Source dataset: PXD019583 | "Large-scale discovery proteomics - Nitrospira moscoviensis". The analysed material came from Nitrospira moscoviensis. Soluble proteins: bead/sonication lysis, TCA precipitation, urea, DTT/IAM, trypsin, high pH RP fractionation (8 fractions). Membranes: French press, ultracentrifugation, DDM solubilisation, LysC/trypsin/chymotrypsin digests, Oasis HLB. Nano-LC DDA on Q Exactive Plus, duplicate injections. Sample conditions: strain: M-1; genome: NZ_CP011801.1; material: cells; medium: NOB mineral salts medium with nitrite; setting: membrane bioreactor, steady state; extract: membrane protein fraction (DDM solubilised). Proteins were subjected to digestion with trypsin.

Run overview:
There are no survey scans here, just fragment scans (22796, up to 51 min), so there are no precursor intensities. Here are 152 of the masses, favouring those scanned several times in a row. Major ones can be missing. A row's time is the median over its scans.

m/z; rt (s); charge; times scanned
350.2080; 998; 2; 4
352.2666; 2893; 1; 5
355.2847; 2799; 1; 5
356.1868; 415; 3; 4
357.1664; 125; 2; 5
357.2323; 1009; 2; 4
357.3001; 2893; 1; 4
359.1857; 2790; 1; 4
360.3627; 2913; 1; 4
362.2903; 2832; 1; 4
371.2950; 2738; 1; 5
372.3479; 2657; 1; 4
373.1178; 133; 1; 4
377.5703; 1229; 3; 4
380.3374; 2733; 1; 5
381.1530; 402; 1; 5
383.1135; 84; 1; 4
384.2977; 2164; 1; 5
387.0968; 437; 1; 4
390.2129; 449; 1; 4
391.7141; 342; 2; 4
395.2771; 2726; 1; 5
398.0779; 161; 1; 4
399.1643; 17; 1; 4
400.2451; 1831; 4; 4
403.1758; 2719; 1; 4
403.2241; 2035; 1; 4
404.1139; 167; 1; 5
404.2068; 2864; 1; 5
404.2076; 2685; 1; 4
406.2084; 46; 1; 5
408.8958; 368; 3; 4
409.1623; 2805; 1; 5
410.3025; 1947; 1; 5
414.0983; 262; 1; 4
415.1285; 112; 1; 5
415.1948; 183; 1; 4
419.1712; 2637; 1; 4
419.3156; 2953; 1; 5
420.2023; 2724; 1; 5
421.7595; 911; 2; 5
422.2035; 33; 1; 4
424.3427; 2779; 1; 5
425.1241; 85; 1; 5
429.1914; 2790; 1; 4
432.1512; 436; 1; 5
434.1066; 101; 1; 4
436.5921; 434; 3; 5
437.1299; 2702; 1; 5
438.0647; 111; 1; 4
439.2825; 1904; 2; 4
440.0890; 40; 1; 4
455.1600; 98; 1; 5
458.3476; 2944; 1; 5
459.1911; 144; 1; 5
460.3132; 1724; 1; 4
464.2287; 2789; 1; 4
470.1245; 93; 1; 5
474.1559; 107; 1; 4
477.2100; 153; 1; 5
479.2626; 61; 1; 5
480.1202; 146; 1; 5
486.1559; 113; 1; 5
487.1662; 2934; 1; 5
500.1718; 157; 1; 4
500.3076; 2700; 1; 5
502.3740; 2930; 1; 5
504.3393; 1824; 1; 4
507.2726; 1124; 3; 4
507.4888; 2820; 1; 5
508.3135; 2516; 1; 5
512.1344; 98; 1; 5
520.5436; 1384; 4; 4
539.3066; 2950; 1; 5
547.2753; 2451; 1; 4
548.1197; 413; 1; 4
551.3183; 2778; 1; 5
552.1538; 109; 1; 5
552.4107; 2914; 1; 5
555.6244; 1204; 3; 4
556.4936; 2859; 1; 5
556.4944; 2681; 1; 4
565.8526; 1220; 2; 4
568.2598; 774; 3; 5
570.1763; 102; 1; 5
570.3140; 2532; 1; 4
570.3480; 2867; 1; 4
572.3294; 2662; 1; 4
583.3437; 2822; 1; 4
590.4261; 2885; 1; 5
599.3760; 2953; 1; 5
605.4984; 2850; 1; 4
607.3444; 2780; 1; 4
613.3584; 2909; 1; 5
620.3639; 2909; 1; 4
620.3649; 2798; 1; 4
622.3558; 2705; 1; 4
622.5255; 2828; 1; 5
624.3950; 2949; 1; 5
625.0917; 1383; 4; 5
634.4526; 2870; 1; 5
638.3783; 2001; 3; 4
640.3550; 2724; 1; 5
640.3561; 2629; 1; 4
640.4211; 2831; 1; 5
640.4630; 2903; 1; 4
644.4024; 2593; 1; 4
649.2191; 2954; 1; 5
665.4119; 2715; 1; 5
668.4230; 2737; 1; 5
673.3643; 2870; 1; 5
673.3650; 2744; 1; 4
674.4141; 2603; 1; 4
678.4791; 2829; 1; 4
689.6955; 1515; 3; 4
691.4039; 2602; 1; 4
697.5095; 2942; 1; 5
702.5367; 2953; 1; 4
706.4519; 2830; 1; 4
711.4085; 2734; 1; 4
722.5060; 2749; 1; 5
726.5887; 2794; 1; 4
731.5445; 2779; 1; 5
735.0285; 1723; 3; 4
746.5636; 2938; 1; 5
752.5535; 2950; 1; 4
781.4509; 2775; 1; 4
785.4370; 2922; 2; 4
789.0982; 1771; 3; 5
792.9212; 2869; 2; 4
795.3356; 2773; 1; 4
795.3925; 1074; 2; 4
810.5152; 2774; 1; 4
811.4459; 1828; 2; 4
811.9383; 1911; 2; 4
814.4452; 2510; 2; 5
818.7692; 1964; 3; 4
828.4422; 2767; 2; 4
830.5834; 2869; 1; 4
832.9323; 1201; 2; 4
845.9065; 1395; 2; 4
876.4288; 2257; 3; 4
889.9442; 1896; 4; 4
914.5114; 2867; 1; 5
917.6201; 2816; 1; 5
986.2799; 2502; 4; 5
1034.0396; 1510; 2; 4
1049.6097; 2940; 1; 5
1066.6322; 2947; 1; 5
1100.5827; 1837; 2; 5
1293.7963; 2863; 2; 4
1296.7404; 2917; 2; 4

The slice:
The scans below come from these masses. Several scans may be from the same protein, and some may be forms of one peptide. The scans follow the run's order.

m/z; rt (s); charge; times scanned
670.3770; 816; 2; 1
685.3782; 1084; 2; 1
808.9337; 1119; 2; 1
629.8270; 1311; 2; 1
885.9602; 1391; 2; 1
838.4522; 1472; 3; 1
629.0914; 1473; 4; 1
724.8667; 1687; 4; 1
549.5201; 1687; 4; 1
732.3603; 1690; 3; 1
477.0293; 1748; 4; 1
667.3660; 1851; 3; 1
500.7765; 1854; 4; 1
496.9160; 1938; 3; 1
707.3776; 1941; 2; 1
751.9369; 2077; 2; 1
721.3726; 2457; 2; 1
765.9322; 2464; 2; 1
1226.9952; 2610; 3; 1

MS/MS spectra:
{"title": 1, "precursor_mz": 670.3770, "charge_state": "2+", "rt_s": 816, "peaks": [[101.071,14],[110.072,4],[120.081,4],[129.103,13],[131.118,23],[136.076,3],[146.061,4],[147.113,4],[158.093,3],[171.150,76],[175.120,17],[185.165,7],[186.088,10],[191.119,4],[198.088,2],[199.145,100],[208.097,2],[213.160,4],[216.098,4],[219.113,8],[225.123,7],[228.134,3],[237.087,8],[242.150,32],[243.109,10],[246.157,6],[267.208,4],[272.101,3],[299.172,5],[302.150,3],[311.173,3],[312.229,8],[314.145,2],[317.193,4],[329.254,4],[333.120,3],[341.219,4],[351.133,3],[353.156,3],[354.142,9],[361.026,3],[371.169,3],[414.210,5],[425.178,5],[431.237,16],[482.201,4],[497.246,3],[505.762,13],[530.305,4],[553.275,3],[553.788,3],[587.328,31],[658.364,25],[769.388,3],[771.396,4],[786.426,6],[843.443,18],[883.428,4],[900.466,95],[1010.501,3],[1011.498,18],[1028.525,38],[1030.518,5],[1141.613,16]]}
Candidates, best first:
- VVIQGGQAGVNAAR [0.99]
From: ATP citrate lyase, alpha subunit (aclA, A0A0K2G940)
Annotated peaks:
175.120,y1
246.157,y2
317.193,y3
431.237,y4
530.305,y5
587.328,y6
658.364,y7
786.426,y8
843.443,y9
900.466,y10
1028.525,y11
1141.613,y12
199.145,b2
312.229,b3
158.093,y1-NH3
414.210,y4-NH3
1011.498,y11-NH3
171.150,a2
185.165,int(VI-CO)
186.088,int(QG)
213.160,int(VI)
228.134,int(AGV)
242.150,int(IQ)
243.109,int(QGG)
299.172,int(IQG)
314.145,int(GGQA)
341.219,int(VIQ)
371.169,int(QGGQ)
101.071,imm(Q)

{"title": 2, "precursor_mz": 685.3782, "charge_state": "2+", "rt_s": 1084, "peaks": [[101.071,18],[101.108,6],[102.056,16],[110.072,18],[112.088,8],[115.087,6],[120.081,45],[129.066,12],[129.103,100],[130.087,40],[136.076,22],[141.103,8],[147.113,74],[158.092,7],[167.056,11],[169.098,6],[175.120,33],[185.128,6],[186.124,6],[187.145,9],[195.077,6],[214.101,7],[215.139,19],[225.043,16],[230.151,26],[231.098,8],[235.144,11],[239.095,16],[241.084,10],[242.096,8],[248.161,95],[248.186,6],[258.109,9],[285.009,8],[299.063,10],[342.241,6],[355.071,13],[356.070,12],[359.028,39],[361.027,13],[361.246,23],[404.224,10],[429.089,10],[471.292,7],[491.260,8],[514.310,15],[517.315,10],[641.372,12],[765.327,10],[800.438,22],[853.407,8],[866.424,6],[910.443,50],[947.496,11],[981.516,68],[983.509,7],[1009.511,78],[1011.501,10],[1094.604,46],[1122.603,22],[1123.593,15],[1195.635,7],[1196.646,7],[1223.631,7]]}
Candidates, best first:
- LYREGSFGVITK [0.90]
From: ATP citrate lyase, alpha subunit (aclA, A0A0K2G940)
Annotated peaks:
147.113,y1
248.161,y2
361.246,y3
910.443,b8
1009.511,b9
1122.603,b10
129.103,y1-H2O
130.087,y1-NH3
230.151,y2-H2O
981.516,a9
1094.604,a10
101.108,imm(K)
102.056,imm(E)
112.088,imm(R-NH3)
120.081,imm(F)
136.076,imm(Y)

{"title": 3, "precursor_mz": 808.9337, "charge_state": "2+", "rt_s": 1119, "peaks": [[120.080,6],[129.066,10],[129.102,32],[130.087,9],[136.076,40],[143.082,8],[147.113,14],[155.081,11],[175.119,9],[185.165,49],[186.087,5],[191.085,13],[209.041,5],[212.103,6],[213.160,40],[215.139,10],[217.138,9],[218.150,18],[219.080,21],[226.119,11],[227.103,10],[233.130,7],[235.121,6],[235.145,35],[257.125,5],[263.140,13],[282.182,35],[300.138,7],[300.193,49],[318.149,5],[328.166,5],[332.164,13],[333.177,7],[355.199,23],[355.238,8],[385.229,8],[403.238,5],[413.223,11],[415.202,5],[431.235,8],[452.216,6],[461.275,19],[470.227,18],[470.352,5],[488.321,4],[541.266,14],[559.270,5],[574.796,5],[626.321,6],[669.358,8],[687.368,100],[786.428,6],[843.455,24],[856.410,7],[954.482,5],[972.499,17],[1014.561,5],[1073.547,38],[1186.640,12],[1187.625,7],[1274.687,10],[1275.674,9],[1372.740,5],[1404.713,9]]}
Candidates, best first:
- LVSMITEGVPEKDAK [0.99]
From: ATP citrate lyase, alpha subunit (aclA, A0A0K2G940)
Annotated peaks:
147.113,y1
218.150,y2
333.177,y3
461.275,y4
687.368,y6
786.428,y7
843.455,y8
972.499,y9
1073.547,y10
1186.640,y11
1404.713,y13
213.160,b2
300.193,b3
431.235,b4
129.102,y1-H2O
130.087,y1-NH3
669.358,y6-H2O
954.482,y9-H2O
282.182,b3-H2O
413.223,b4-H2O
185.165,a2
403.238,a4
191.085,int(SM-CO)
215.139,int(IT)
219.080,int(SM)
227.103,int(PE)
300.138,int(VSM-H2O)
318.149,int(VSM)
332.164,int(SMI)
355.199,int(PEK)
470.227,int(PEKD)
541.266,int(PEKDA)

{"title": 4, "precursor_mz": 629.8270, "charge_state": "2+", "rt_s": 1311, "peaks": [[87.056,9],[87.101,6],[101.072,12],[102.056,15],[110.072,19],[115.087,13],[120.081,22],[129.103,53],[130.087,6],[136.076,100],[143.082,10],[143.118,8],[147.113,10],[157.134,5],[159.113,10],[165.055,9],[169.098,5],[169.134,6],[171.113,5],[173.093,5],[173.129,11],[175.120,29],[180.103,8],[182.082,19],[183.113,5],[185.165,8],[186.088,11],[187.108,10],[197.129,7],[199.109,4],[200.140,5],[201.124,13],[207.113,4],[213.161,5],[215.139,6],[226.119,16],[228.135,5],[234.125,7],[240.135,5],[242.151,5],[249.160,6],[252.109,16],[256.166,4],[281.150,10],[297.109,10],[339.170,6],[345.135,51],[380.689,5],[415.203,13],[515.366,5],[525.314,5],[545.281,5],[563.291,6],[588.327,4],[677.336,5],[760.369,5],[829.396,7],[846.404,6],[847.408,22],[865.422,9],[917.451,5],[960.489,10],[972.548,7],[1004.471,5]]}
Candidates, best first:
- NHPTINTSLVY [0.99]
From: ATP citrate lyase, alpha subunit (aclA, A0A0K2G940)
Annotated peaks:
182.082,y1
281.150,y2
252.109,b2
563.291,b5
677.336,b6
339.170,b6(2+)
865.422,b8
545.281,b5-H2O
760.369,b7-H2O
380.689,b7-H2O(2+)
847.408,b8-H2O
960.489,b9-H2O
87.056,a1
110.072,imm(H)
136.076,imm(Y)

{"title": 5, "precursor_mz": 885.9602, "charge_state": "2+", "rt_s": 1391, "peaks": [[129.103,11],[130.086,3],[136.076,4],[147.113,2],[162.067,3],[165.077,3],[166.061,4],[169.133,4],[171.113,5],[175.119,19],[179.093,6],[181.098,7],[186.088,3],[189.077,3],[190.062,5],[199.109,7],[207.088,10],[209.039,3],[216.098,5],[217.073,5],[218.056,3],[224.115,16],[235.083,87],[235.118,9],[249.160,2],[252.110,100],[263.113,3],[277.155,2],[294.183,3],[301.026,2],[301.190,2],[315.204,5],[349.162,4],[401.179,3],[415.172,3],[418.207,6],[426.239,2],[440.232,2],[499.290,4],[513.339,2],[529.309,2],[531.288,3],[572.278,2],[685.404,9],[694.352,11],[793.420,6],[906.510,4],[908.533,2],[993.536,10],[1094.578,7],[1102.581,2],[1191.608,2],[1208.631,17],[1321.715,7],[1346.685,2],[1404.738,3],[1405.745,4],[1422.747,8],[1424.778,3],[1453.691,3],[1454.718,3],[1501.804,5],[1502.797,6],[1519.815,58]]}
Relative to scan 4, this peptide measures about 512.27 Da heavier. Shared peaks include that scan's b2. Shifted by that mass: that scan's y1 to 694.352 (y6 here), y2 to 793.420 (y7 here).
Candidates, best first:
- NHPTINTSLVYIGADR [0.99]
From: ATP citrate lyase, alpha subunit (aclA, A0A0K2G940)
Annotated peaks:
175.119,y1
418.207,y4
531.288,y5
694.352,y6
793.420,y7
906.510,y8
993.536,y9
1094.578,y10
1208.631,y11
1321.715,y12
1422.747,y13
1519.815,y14
252.110,b2
349.162,b3
401.179,y4-NH3
1191.608,y11-NH3
1404.738,y13-H2O
1405.745,y13-NH3
1501.804,y14-H2O
1502.797,y14-NH3
235.083,b2-NH3
224.115,a2
171.113,int(IG)
181.098,int(PT-H2O)
199.109,int(PT)
216.098,int(NT)
235.118,int(HP)
249.160,int(YI-CO)
277.155,int(YI)
426.239,int(PTIN)
136.076,imm(Y)

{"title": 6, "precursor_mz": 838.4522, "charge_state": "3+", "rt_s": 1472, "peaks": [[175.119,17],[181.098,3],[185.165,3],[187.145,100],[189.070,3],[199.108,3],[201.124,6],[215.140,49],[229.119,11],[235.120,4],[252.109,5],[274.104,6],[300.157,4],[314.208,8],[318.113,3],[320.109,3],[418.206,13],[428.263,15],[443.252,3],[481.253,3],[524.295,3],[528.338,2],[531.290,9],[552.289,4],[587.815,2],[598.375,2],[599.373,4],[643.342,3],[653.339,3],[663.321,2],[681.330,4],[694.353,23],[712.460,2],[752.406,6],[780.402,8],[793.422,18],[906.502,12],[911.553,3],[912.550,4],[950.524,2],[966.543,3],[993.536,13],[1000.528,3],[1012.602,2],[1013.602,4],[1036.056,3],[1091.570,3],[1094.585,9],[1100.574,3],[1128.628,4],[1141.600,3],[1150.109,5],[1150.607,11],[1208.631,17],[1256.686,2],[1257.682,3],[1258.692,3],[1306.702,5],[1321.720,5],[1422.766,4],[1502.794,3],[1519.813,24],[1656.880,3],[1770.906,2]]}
Compared with scan 5, this peptide measures about 742.43 Da heavier. Shared peaks include that scan's y7, y8, y9, y10, y11, y12, y13 and y14.
Candidates, best first:
- TIVEATKNHPTINTSLVYIGADR [0.99]
From: ATP citrate lyase, alpha subunit (aclA, A0A0K2G940)
Annotated peaks:
175.119,y1
181.098,y3(2+)
418.206,y4
531.290,y5
694.353,y6
793.422,y7
906.502,y8
993.536,y9
1094.585,y10
1208.631,y11
1321.720,y12
1422.766,y13
1519.813,y14
1656.880,y15
1770.906,y16
1000.528,y18(2+)
1036.056,y19(2+)
1100.574,y20(2+)
1150.109,y21(2+)
215.140,b2
314.208,b3
443.252,b4
1141.600,y21-NH3(2+)
587.815,b11-H2O(2+)
1502.794,b14-H2O
187.145,a2
199.108,int(PT)
201.124,int(SL)
229.119,int(VE)
235.120,int(HP)
252.109,int(NH)
300.157,int(VEA)
481.253,int(TKNH)
1150.607,y21(2+) M+1

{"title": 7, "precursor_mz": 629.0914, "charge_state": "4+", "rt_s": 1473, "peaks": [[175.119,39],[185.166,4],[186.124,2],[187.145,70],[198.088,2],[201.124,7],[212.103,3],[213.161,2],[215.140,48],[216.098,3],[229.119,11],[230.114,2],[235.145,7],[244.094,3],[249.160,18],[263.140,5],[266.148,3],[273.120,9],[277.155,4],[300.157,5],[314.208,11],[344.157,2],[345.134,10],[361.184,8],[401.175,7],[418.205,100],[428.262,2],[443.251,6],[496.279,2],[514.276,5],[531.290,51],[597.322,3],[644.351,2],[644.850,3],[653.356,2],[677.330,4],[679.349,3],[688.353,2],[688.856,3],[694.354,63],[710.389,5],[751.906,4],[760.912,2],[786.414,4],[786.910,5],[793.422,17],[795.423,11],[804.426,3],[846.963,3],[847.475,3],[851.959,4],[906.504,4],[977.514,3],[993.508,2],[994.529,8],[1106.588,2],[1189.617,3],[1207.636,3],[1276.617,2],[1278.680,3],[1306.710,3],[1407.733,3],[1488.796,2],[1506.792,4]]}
The same neutral mass as scan 6, in a different charge state and at about the same time. Shared peaks include that scan's b3, b4, y1, y4, y5, y6, y7 and y8.
Candidates, best first:
- TIVEATKNHPTINTSLVYIGADR [0.99]
From: ATP citrate lyase, alpha subunit (aclA, A0A0K2G940)
Annotated peaks:
175.119,y1
361.184,y3
418.205,y4
531.290,y5
266.148,y5(2+)
694.354,y6
793.422,y7
906.504,y8
215.140,b2
314.208,b3
443.251,b4
994.529,b9
710.389,b13(2+)
760.912,b14(2+)
804.426,b15(2+)
273.120,y2-NH3
344.157,y3-NH3
401.175,y4-NH3
677.330,y6-NH3
496.279,b5-H2O
597.322,b6-H2O
977.514,b9-NH3
644.850,b12-NH3(2+)
751.906,b14-H2O(2+)
795.423,b15-H2O(2+)
851.959,b16-H2O(2+)
187.145,a2
185.166,int(IV-CO)
198.088,int(NT-H2O)
201.124,int(SL)
213.161,int(IV)
216.098,int(NT)
229.119,int(VE)
235.145,int(VY-CO)
244.094,int(GAD)
249.160,int(YI-CO)
263.140,int(VY)
277.155,int(YI)
300.157,int(VEA)

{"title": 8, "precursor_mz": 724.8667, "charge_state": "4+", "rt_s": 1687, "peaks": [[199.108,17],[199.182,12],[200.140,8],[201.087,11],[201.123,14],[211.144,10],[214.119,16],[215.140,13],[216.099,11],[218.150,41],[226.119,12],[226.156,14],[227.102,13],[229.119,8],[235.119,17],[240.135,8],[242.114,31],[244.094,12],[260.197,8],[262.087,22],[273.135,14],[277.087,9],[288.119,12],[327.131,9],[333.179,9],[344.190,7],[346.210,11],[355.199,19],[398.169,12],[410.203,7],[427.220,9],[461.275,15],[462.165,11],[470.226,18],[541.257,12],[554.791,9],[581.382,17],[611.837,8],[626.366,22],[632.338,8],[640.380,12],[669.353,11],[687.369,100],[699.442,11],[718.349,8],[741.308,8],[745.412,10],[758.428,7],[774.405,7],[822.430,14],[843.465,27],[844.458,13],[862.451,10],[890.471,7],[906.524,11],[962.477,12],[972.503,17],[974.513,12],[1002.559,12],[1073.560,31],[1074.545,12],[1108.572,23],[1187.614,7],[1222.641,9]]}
Relative to scan 3, the neutral mass is about 1279.58 Da heavier. Shared peaks include that scan's y2, y3, y4, y6, y8, y9 and y10.
Candidates, best first:
- GGM(ox)EALDDPHIKLVSMITEGVPEKDAK [0.85]
- another sequence or form [0.15]
From: ATP citrate lyase, alpha subunit (aclA, A0A0K2G940)
Annotated peaks:
218.150,y2
333.179,y3
461.275,y4
687.369,y6
344.190,y6(2+)
843.465,y8
972.503,y9
1073.560,y10
262.087,b3
462.165,b5
200.140,y2-H2O
201.123,y2-NH3
669.353,y6-H2O
327.131,b4-CH4SO
398.169,b5-CH4SO
741.308,b8-CH4SO
288.119,int(TEG)
355.199,int(PEK)
470.226,int(PEKD)

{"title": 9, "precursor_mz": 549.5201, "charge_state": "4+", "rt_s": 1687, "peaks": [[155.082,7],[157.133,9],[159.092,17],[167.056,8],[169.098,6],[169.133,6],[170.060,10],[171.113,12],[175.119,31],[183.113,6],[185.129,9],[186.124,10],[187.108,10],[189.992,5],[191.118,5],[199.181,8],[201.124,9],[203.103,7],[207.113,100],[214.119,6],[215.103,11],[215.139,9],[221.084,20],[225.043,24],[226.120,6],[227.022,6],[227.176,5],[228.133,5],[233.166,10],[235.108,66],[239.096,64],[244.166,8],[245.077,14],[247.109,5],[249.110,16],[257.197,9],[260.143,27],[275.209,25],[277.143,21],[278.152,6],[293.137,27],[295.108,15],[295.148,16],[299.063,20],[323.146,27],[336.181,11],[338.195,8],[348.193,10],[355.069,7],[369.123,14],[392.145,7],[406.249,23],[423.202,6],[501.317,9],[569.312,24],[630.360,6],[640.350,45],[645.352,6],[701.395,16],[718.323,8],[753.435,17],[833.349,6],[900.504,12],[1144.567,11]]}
Candidates, best first:
- YAVDNKM(ox)NVDEFLAYMKK [0.90]
From: ATP citrate lyase, alpha subunit (aclA, A0A0K2G940)
Annotated peaks:
275.209,y2
406.249,y3
569.312,y4
640.350,y5
214.119,y5(3+)
753.435,y6
900.504,y7
1144.567,y9
235.108,b2
257.197,y2-H2O
207.113,a2
348.193,int(LAY)
392.145,int(DEF)

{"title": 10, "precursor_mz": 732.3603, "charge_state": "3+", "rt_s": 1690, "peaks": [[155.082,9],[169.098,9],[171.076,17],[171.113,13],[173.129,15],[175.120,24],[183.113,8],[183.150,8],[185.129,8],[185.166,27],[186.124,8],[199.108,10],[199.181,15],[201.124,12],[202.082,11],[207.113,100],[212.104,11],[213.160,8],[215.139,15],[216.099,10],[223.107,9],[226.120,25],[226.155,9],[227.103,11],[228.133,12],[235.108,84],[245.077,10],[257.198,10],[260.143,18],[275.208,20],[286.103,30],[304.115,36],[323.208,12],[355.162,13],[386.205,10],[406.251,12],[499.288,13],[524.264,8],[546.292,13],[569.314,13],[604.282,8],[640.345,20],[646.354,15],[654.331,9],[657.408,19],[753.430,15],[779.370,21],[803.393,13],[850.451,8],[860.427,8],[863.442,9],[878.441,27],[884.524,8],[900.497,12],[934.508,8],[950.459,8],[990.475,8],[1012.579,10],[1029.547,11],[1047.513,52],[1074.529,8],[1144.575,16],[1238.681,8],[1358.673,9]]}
The same neutral mass as scan 9, in a different charge state and at about the same time. Recurring here: that scan's b2, y2, y3, y4, y5, y6, y7 and y9.
Candidates, best first:
- YAVDNKM(ox)NVDEFLAYMKK [0.99]
From: ATP citrate lyase, alpha subunit (aclA, A0A0K2G940)
Annotated peaks:
275.208,y2
406.251,y3
569.314,y4
640.345,y5
753.430,y6
900.497,y7
1029.547,y8
1144.575,y9
235.108,b2
257.198,y2-H2O
207.113,a2

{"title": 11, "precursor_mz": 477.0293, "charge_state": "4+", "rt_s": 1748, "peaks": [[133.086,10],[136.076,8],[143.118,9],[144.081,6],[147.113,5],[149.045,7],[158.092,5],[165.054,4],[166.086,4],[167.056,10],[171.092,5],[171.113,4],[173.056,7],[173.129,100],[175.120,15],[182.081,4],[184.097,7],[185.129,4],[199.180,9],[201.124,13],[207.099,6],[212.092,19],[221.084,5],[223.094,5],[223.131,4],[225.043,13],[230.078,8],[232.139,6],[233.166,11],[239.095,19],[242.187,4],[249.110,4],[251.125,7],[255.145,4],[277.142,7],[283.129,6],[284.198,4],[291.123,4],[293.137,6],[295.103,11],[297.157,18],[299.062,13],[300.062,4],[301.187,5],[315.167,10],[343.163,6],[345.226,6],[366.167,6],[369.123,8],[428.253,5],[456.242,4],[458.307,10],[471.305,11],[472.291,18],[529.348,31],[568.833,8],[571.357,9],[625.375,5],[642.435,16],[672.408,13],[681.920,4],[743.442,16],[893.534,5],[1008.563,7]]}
Candidates, best first:
- SLGDGILIKDNHLALLGR [0.99]
From: Probable nicotinate-nucleotide pyrophosphorylase [carboxylating] (nadC, A0A0K2GD52)
Annotated peaks:
175.120,y1
232.139,y2
345.226,y3
458.307,y4
529.348,y5
642.435,y6
893.534,y8
1008.563,y9
568.833,y10(2+)
625.375,y11(2+)
681.920,y12(2+)
201.124,b2
158.092,y1-NH3
173.129,a2
230.078,int(GDG)
284.198,int(GIL)
343.163,int(LGDG)

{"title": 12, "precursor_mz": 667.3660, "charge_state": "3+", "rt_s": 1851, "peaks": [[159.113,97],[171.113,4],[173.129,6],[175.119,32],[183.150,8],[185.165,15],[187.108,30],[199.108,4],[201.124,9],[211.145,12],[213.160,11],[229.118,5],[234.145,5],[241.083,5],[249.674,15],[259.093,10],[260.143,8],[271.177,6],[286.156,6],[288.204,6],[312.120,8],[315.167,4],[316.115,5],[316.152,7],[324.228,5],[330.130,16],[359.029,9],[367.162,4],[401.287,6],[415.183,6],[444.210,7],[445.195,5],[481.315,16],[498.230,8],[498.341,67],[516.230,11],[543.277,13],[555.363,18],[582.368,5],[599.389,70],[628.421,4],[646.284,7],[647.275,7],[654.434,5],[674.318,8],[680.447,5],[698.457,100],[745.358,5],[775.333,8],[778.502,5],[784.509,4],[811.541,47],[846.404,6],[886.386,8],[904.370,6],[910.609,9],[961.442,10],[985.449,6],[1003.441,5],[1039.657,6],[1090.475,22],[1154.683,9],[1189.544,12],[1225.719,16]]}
Candidates, best first:
- SVEEAMKADEVIVTPLIR [0.99]
From: ATP citrate lyase, alpha subunit (aclA, A0A0K2G940)
Annotated peaks:
175.119,y1
288.204,y2
401.287,y3
498.341,y4
249.674,y4(2+)
599.389,y5
698.457,y6
811.541,y7
910.609,y8
1039.657,y9
1154.683,y10
1225.719,y11
187.108,b2
316.152,b3
445.195,b4
516.230,b5
647.275,b6
846.404,b8
1090.475,b10
1189.544,b11
271.177,y2-NH3
481.315,y4-NH3
582.368,y5-NH3
680.447,y6-H2O
159.113,a2
171.113,int(TP-CO)
173.129,int(VT-CO)
183.150,int(PL-CO)
185.165,int(VI-CO)
199.108,int(TP)
201.124,int(VT)
211.145,int(PL)
213.160,int(VI)
229.118,int(VE)
241.083,int(EE-H2O)
259.093,int(EE)
260.143,int(MK)
312.120,int(EEA-H2O)
315.167,int(KAD)
316.115,int(ADE)
324.228,int(PLI)
330.130,int(EEA)
415.183,int(ADEV)
444.210,int(KADE)

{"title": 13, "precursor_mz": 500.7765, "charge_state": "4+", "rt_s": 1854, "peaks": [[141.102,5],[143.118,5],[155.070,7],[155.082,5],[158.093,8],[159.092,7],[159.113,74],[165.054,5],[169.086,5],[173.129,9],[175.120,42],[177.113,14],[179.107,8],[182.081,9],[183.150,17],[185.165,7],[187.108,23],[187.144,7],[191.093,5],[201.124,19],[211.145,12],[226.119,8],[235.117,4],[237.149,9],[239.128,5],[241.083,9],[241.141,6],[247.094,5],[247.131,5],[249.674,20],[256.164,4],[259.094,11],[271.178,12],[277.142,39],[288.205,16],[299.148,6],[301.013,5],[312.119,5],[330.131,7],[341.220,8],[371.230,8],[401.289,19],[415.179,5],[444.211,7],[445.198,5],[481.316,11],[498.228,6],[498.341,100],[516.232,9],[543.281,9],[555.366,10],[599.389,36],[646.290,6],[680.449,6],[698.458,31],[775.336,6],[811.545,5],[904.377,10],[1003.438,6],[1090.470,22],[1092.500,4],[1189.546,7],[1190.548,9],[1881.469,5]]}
The same neutral mass as scan 12, at another charge and at about the same time. Shared peaks include scan 12's y1, y2, y3, y4, y4(2+), y5, y6 and y7.
Candidates, best first:
- SVEEAMKADEVIVTPLIR [0.99]
From: ATP citrate lyase, alpha subunit (aclA, A0A0K2G940)
Annotated peaks:
175.120,y1
288.205,y2
401.289,y3
498.341,y4
249.674,y4(2+)
599.389,y5
698.458,y6
811.545,y7
187.108,b2
445.198,b4
516.232,b5
1090.470,b10
1189.546,b11
158.093,y1-NH3
271.178,y2-NH3
481.316,y4-NH3
680.449,y6-H2O
341.220,y6-NH3(2+)
159.113,a2
173.129,int(VT-CO)
183.150,int(PL-CO)
201.124,int(VT)
211.145,int(PL)
241.083,int(EE-H2O)
259.094,int(EE)
312.119,int(EEA-H2O)
330.131,int(EEA)
444.211,int(KADE)
1190.548,b11 M+1

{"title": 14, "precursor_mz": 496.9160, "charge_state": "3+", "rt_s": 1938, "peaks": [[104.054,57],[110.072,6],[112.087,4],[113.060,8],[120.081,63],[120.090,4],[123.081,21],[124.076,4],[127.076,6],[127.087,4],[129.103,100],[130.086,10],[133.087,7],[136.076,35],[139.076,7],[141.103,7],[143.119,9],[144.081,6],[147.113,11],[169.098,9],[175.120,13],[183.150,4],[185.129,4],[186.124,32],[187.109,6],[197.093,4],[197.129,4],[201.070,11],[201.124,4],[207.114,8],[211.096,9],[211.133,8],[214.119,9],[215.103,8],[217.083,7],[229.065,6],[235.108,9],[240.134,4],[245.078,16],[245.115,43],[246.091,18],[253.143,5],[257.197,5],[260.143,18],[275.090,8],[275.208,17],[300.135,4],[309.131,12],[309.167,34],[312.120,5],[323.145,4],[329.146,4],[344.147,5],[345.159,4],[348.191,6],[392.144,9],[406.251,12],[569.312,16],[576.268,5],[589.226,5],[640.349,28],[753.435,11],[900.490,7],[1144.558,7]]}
Relative to scan 9, the neutral mass is about 706.33 Da lighter. Recurring here: that scan's y2, y3, y4, y5, y6, y7 and y9.
Candidates, best first:
- MNVDEFLAYMKK [0.99]
From: ATP citrate lyase, alpha subunit (aclA, A0A0K2G940)
Annotated peaks:
147.113,y1
275.208,y2
406.251,y3
569.312,y4
640.349,y5
753.435,y6
900.490,y7
1144.558,y9
246.091,b2
345.159,b3
589.226,b5
129.103,y1-H2O
130.086,y1-NH3
257.197,y2-H2O
229.065,b2-NH3
329.146,int(NVD)
344.147,int(VDE)
348.191,int(LAY)
392.144,int(DEF)
104.054,imm(M)
120.081,imm(F)
136.076,imm(Y)

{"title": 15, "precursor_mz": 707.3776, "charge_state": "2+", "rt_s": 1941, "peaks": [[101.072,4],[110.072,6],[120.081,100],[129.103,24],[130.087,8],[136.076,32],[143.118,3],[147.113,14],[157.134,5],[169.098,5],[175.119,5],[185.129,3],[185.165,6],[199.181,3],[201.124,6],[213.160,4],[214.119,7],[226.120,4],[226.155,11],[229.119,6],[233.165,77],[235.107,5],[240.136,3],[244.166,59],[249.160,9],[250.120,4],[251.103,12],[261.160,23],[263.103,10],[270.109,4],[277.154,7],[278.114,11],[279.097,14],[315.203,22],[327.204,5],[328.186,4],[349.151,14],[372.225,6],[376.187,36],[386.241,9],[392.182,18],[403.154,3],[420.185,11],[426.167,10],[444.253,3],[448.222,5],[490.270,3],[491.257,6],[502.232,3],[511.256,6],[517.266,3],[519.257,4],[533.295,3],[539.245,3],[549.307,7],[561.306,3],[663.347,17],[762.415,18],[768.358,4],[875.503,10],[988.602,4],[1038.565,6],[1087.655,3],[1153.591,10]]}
Candidates, best first:
- LFDYLVNYAAPK [0.99]
From: ATP citrate lyase, alpha subunit (aclA, A0A0K2G940)
Annotated peaks:
147.113,y1
244.166,y2
315.203,y3
386.241,y4
549.307,y5
663.347,y6
762.415,y7
875.503,y8
1038.565,y9
1153.591,y10
261.160,b2
376.187,b3
129.103,y1-H2O
130.087,y1-NH3
226.155,y2-H2O
233.165,a2
169.098,int(AP)
185.165,int(LV-CO)
213.160,int(LV)
214.119,int(VN)
235.107,int(YA)
240.136,int(AAP)
249.160,int(YL-CO)
250.120,int(NY-CO)
251.103,int(DY-CO)
263.103,int(FD)
277.154,int(YL)
278.114,int(NY)
279.097,int(DY)
327.204,int(LVN)
349.151,int(NYA)
392.182,int(DYL)
426.167,int(FDY)
448.222,int(VNYA)
490.270,int(YLVN)
120.081,imm(F)
136.076,imm(Y)

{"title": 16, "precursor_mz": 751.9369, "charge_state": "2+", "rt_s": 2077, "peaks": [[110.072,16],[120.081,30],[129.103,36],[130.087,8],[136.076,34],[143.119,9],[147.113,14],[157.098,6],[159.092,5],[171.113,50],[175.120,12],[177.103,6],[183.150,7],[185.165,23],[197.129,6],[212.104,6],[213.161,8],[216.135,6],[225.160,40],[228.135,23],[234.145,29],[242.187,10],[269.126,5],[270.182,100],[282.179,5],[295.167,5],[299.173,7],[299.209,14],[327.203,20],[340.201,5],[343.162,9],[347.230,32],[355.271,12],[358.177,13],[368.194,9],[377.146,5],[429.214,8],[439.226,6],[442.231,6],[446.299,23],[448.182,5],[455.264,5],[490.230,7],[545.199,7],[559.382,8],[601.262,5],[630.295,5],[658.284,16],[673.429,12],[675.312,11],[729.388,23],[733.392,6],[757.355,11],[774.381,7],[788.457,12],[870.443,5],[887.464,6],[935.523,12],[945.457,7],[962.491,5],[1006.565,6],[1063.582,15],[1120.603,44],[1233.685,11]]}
Candidates, best first:
- LGVIGGAFDNLVLSK [0.99]
From: ATP citrate lyase, alpha subunit (aclA, A0A0K2G940)
Annotated peaks:
147.113,y1
234.145,y2
347.230,y3
446.299,y4
559.382,y5
673.429,y6
788.457,y7
935.523,y8
1006.565,y9
1063.582,y10
1120.603,y11
1233.685,y12
171.113,b2
270.182,b3
129.103,y1-H2O
130.087,y1-NH3
216.135,y2-H2O
143.119,a2
242.187,a3
157.098,int(GV)
185.165,int(VI-CO)
213.161,int(VI)
228.135,int(NL)
299.173,int(IGGA)
327.203,int(NLV)
343.162,int(DNL)
377.146,int(FDN)
442.231,int(DNLV)
448.182,int(AFDN)
490.230,int(FDNL)
120.081,imm(F)

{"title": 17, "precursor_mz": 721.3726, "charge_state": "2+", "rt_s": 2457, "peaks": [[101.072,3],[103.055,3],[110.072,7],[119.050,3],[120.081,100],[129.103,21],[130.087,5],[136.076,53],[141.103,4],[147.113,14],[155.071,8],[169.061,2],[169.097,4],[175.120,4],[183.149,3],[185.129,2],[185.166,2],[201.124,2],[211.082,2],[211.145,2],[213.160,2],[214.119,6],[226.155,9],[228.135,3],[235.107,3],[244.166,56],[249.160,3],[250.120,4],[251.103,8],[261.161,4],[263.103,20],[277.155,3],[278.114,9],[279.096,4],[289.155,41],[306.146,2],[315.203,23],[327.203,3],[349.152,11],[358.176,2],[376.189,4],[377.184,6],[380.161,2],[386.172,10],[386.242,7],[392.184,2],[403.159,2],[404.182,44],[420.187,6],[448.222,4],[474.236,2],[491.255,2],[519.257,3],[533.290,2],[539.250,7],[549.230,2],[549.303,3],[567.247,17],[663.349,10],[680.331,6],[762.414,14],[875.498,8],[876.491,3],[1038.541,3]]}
Relative to scan 15, the neutral mass is about 27.99 Da heavier. Shared peaks include scan 15's y1, y2, y3, y4, y5, y6, y7 and y8. Shifted by that mass: that scan's b2 to 289.155, b3 to 404.182.
Candidates, best first:
- (fo)-LFDYLVNYAAPK [0.90]
From: ATP citrate lyase, alpha subunit (aclA, A0A0K2G940)
Annotated peaks:
147.113,y1
244.166,y2
315.203,y3
386.242,y4
549.303,y5
663.349,y6
762.414,y7
875.498,y8
289.155,b2
404.182,b3
567.247,b4
680.331,b5
129.103,y1-H2O
130.087,y1-NH3
226.155,y2-H2O
386.172,b3-H2O
549.230,b4-H2O
261.161,a2
376.189,a3
539.250,a4
141.103,int(AP-CO)
169.097,int(AP)
185.166,int(LV-CO)
213.160,int(LV)
214.119,int(VN)
235.107,int(YA)
249.160,int(YL-CO)
250.120,int(NY-CO)
251.103,int(DY-CO)
263.103,int(FD)
277.155,int(YL)
278.114,int(NY)
279.096,int(DY)
306.146,int(YAA)
327.203,int(LVN)
349.152,int(NYA)
377.184,int(VNY)
392.184,int(DYL)
420.187,int(NYAA)
448.222,int(VNYA)
120.081,imm(F)
136.076,imm(Y)

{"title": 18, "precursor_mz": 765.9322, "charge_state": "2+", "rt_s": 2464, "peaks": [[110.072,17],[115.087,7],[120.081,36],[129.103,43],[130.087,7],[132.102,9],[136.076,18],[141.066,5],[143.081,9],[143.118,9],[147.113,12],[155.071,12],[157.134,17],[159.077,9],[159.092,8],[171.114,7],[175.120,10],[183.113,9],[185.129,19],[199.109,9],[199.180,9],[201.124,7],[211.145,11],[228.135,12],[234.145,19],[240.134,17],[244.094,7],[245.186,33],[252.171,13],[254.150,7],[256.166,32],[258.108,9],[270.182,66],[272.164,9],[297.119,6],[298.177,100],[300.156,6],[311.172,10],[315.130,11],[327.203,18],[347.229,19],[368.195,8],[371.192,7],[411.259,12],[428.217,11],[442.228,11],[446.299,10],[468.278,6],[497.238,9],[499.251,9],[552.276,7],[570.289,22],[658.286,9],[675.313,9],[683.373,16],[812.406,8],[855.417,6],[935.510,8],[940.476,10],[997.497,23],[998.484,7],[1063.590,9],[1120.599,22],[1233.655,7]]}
Compared with scan 16, the neutral mass is about 27.99 Da heavier. Recurring here: that scan's y1, y2, y3, y4, y8, y10 and y11. Shifted by that mass: scan 16's b2 to 199.109, b3 to 298.177.
Candidates, best first:
- (fo)-LGVIGGAFDNLVLSK [0.85]
- another sequence or form [0.15]
From: ATP citrate lyase, alpha subunit (aclA, A0A0K2G940)
Annotated peaks:
147.113,y1
234.145,y2
347.229,y3
446.299,y4
935.510,y8
1063.590,y10
1120.599,y11
199.109,b2
298.177,b3
411.259,b4
468.278,b5
129.103,y1-H2O
130.087,y1-NH3
171.114,a2
270.182,a3
228.135,int(IGG)
327.203,int(NLV)
442.228,int(DNLV)
120.081,imm(F)

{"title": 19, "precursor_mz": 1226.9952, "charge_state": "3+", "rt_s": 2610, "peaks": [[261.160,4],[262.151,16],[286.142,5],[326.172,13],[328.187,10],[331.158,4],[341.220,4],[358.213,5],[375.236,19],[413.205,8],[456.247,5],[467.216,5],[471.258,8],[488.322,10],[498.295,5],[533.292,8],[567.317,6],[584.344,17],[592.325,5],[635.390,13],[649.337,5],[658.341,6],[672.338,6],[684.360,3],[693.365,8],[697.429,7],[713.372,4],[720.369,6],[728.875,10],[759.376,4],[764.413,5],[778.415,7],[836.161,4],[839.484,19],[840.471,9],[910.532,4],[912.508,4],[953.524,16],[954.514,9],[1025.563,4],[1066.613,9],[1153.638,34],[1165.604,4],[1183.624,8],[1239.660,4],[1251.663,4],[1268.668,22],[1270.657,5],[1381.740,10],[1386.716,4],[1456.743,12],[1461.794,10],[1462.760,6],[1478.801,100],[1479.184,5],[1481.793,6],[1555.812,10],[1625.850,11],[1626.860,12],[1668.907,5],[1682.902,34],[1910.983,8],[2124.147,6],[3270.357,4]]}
Candidates, best first:
- KDNLILNVDGTMAAVLVDLGFPIDSLNGFFILSR as its M+1 isotope [0.99]
From: ATP citrate lyase, alpha subunit (aclA, A0A0K2G940)
Annotated peaks:
262.151,y2
375.236,y3
488.322,y4
635.390,y5
839.484,y7
953.524,y8
1066.613,y9
1153.638,y10
1268.668,y11
1381.740,y12
1478.801,y13
1625.850,y14
1682.902,y15
1910.983,y17
471.258,b4
584.344,b5
697.429,b6
910.532,b8
1025.563,b9
1183.624,b11
592.325,b11(2+)
693.365,b13(2+)
1456.743,b14
728.875,b14(2+)
1555.812,b15
778.415,b15(2+)
1668.907,b16
358.213,y3-NH3
1461.794,y13-NH3
1239.660,y23-NH3(2+)
567.317,b5-NH3
533.292,b10-NH3(2+)
1165.604,b11-H2O
649.337,b12-NH3(2+)
684.360,b13-H2O(2+)
720.369,b14-NH3(2+)
261.160,int(FI)
286.142,int(DLG)
326.172,int(PID)
328.187,int(LVD)
341.220,int(NLI)
413.205,int(PIDS)
456.247,int(DNLI)
1626.860,y14 M+1

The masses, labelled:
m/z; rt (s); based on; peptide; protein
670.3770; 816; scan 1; VVIQGGQAGVNAAR; aclA
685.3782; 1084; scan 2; LYREGSFGVITK; aclA
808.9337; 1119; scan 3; LVSMITEGVPEKDAK; aclA
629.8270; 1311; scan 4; NHPTINTSLVY; aclA
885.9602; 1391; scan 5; NHPTINTSLVYIGADR; aclA
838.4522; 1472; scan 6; TIVEATKNHPTINTSLVYIGADR; aclA
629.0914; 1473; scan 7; TIVEATKNHPTINTSLVYIGADR; aclA
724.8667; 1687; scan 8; GGM(ox)EALDDPHIKLVSMITEGVPEKDAK; aclA
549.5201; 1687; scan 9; YAVDNKM(ox)NVDEFLAYMKK; aclA
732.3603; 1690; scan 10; YAVDNKM(ox)NVDEFLAYMKK; aclA
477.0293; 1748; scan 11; SLGDGILIKDNHLALLGR; nadC
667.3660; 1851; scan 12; SVEEAMKADEVIVTPLIR; aclA
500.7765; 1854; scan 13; SVEEAMKADEVIVTPLIR; aclA
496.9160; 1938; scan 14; MNVDEFLAYMKK; aclA
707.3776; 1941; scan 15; LFDYLVNYAAPK; aclA
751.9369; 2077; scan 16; LGVIGGAFDNLVLSK; aclA
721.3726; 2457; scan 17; (fo)-LFDYLVNYAAPK; aclA
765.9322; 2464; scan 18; (fo)-LGVIGGAFDNLVLSK; aclA
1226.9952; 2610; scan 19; KDNLILNVDGTMAAVLVDLGFPIDSLNGFFILSR as its M+1 isotope; aclA

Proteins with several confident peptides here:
- Scans 1, 2, 3, 4, 5, 6, 7, 8, 9, 10, 12, 13, 14, 15, 16, 17, 18 and 19: 13 peptides of ATP citrate lyase, alpha subunit (aclA, A0A0K2G940). These scans cover residues 11-24, 68-90, 94-120, 149-175, 339-356, 463-480, 533-566 and 587-598 of its 606 residues.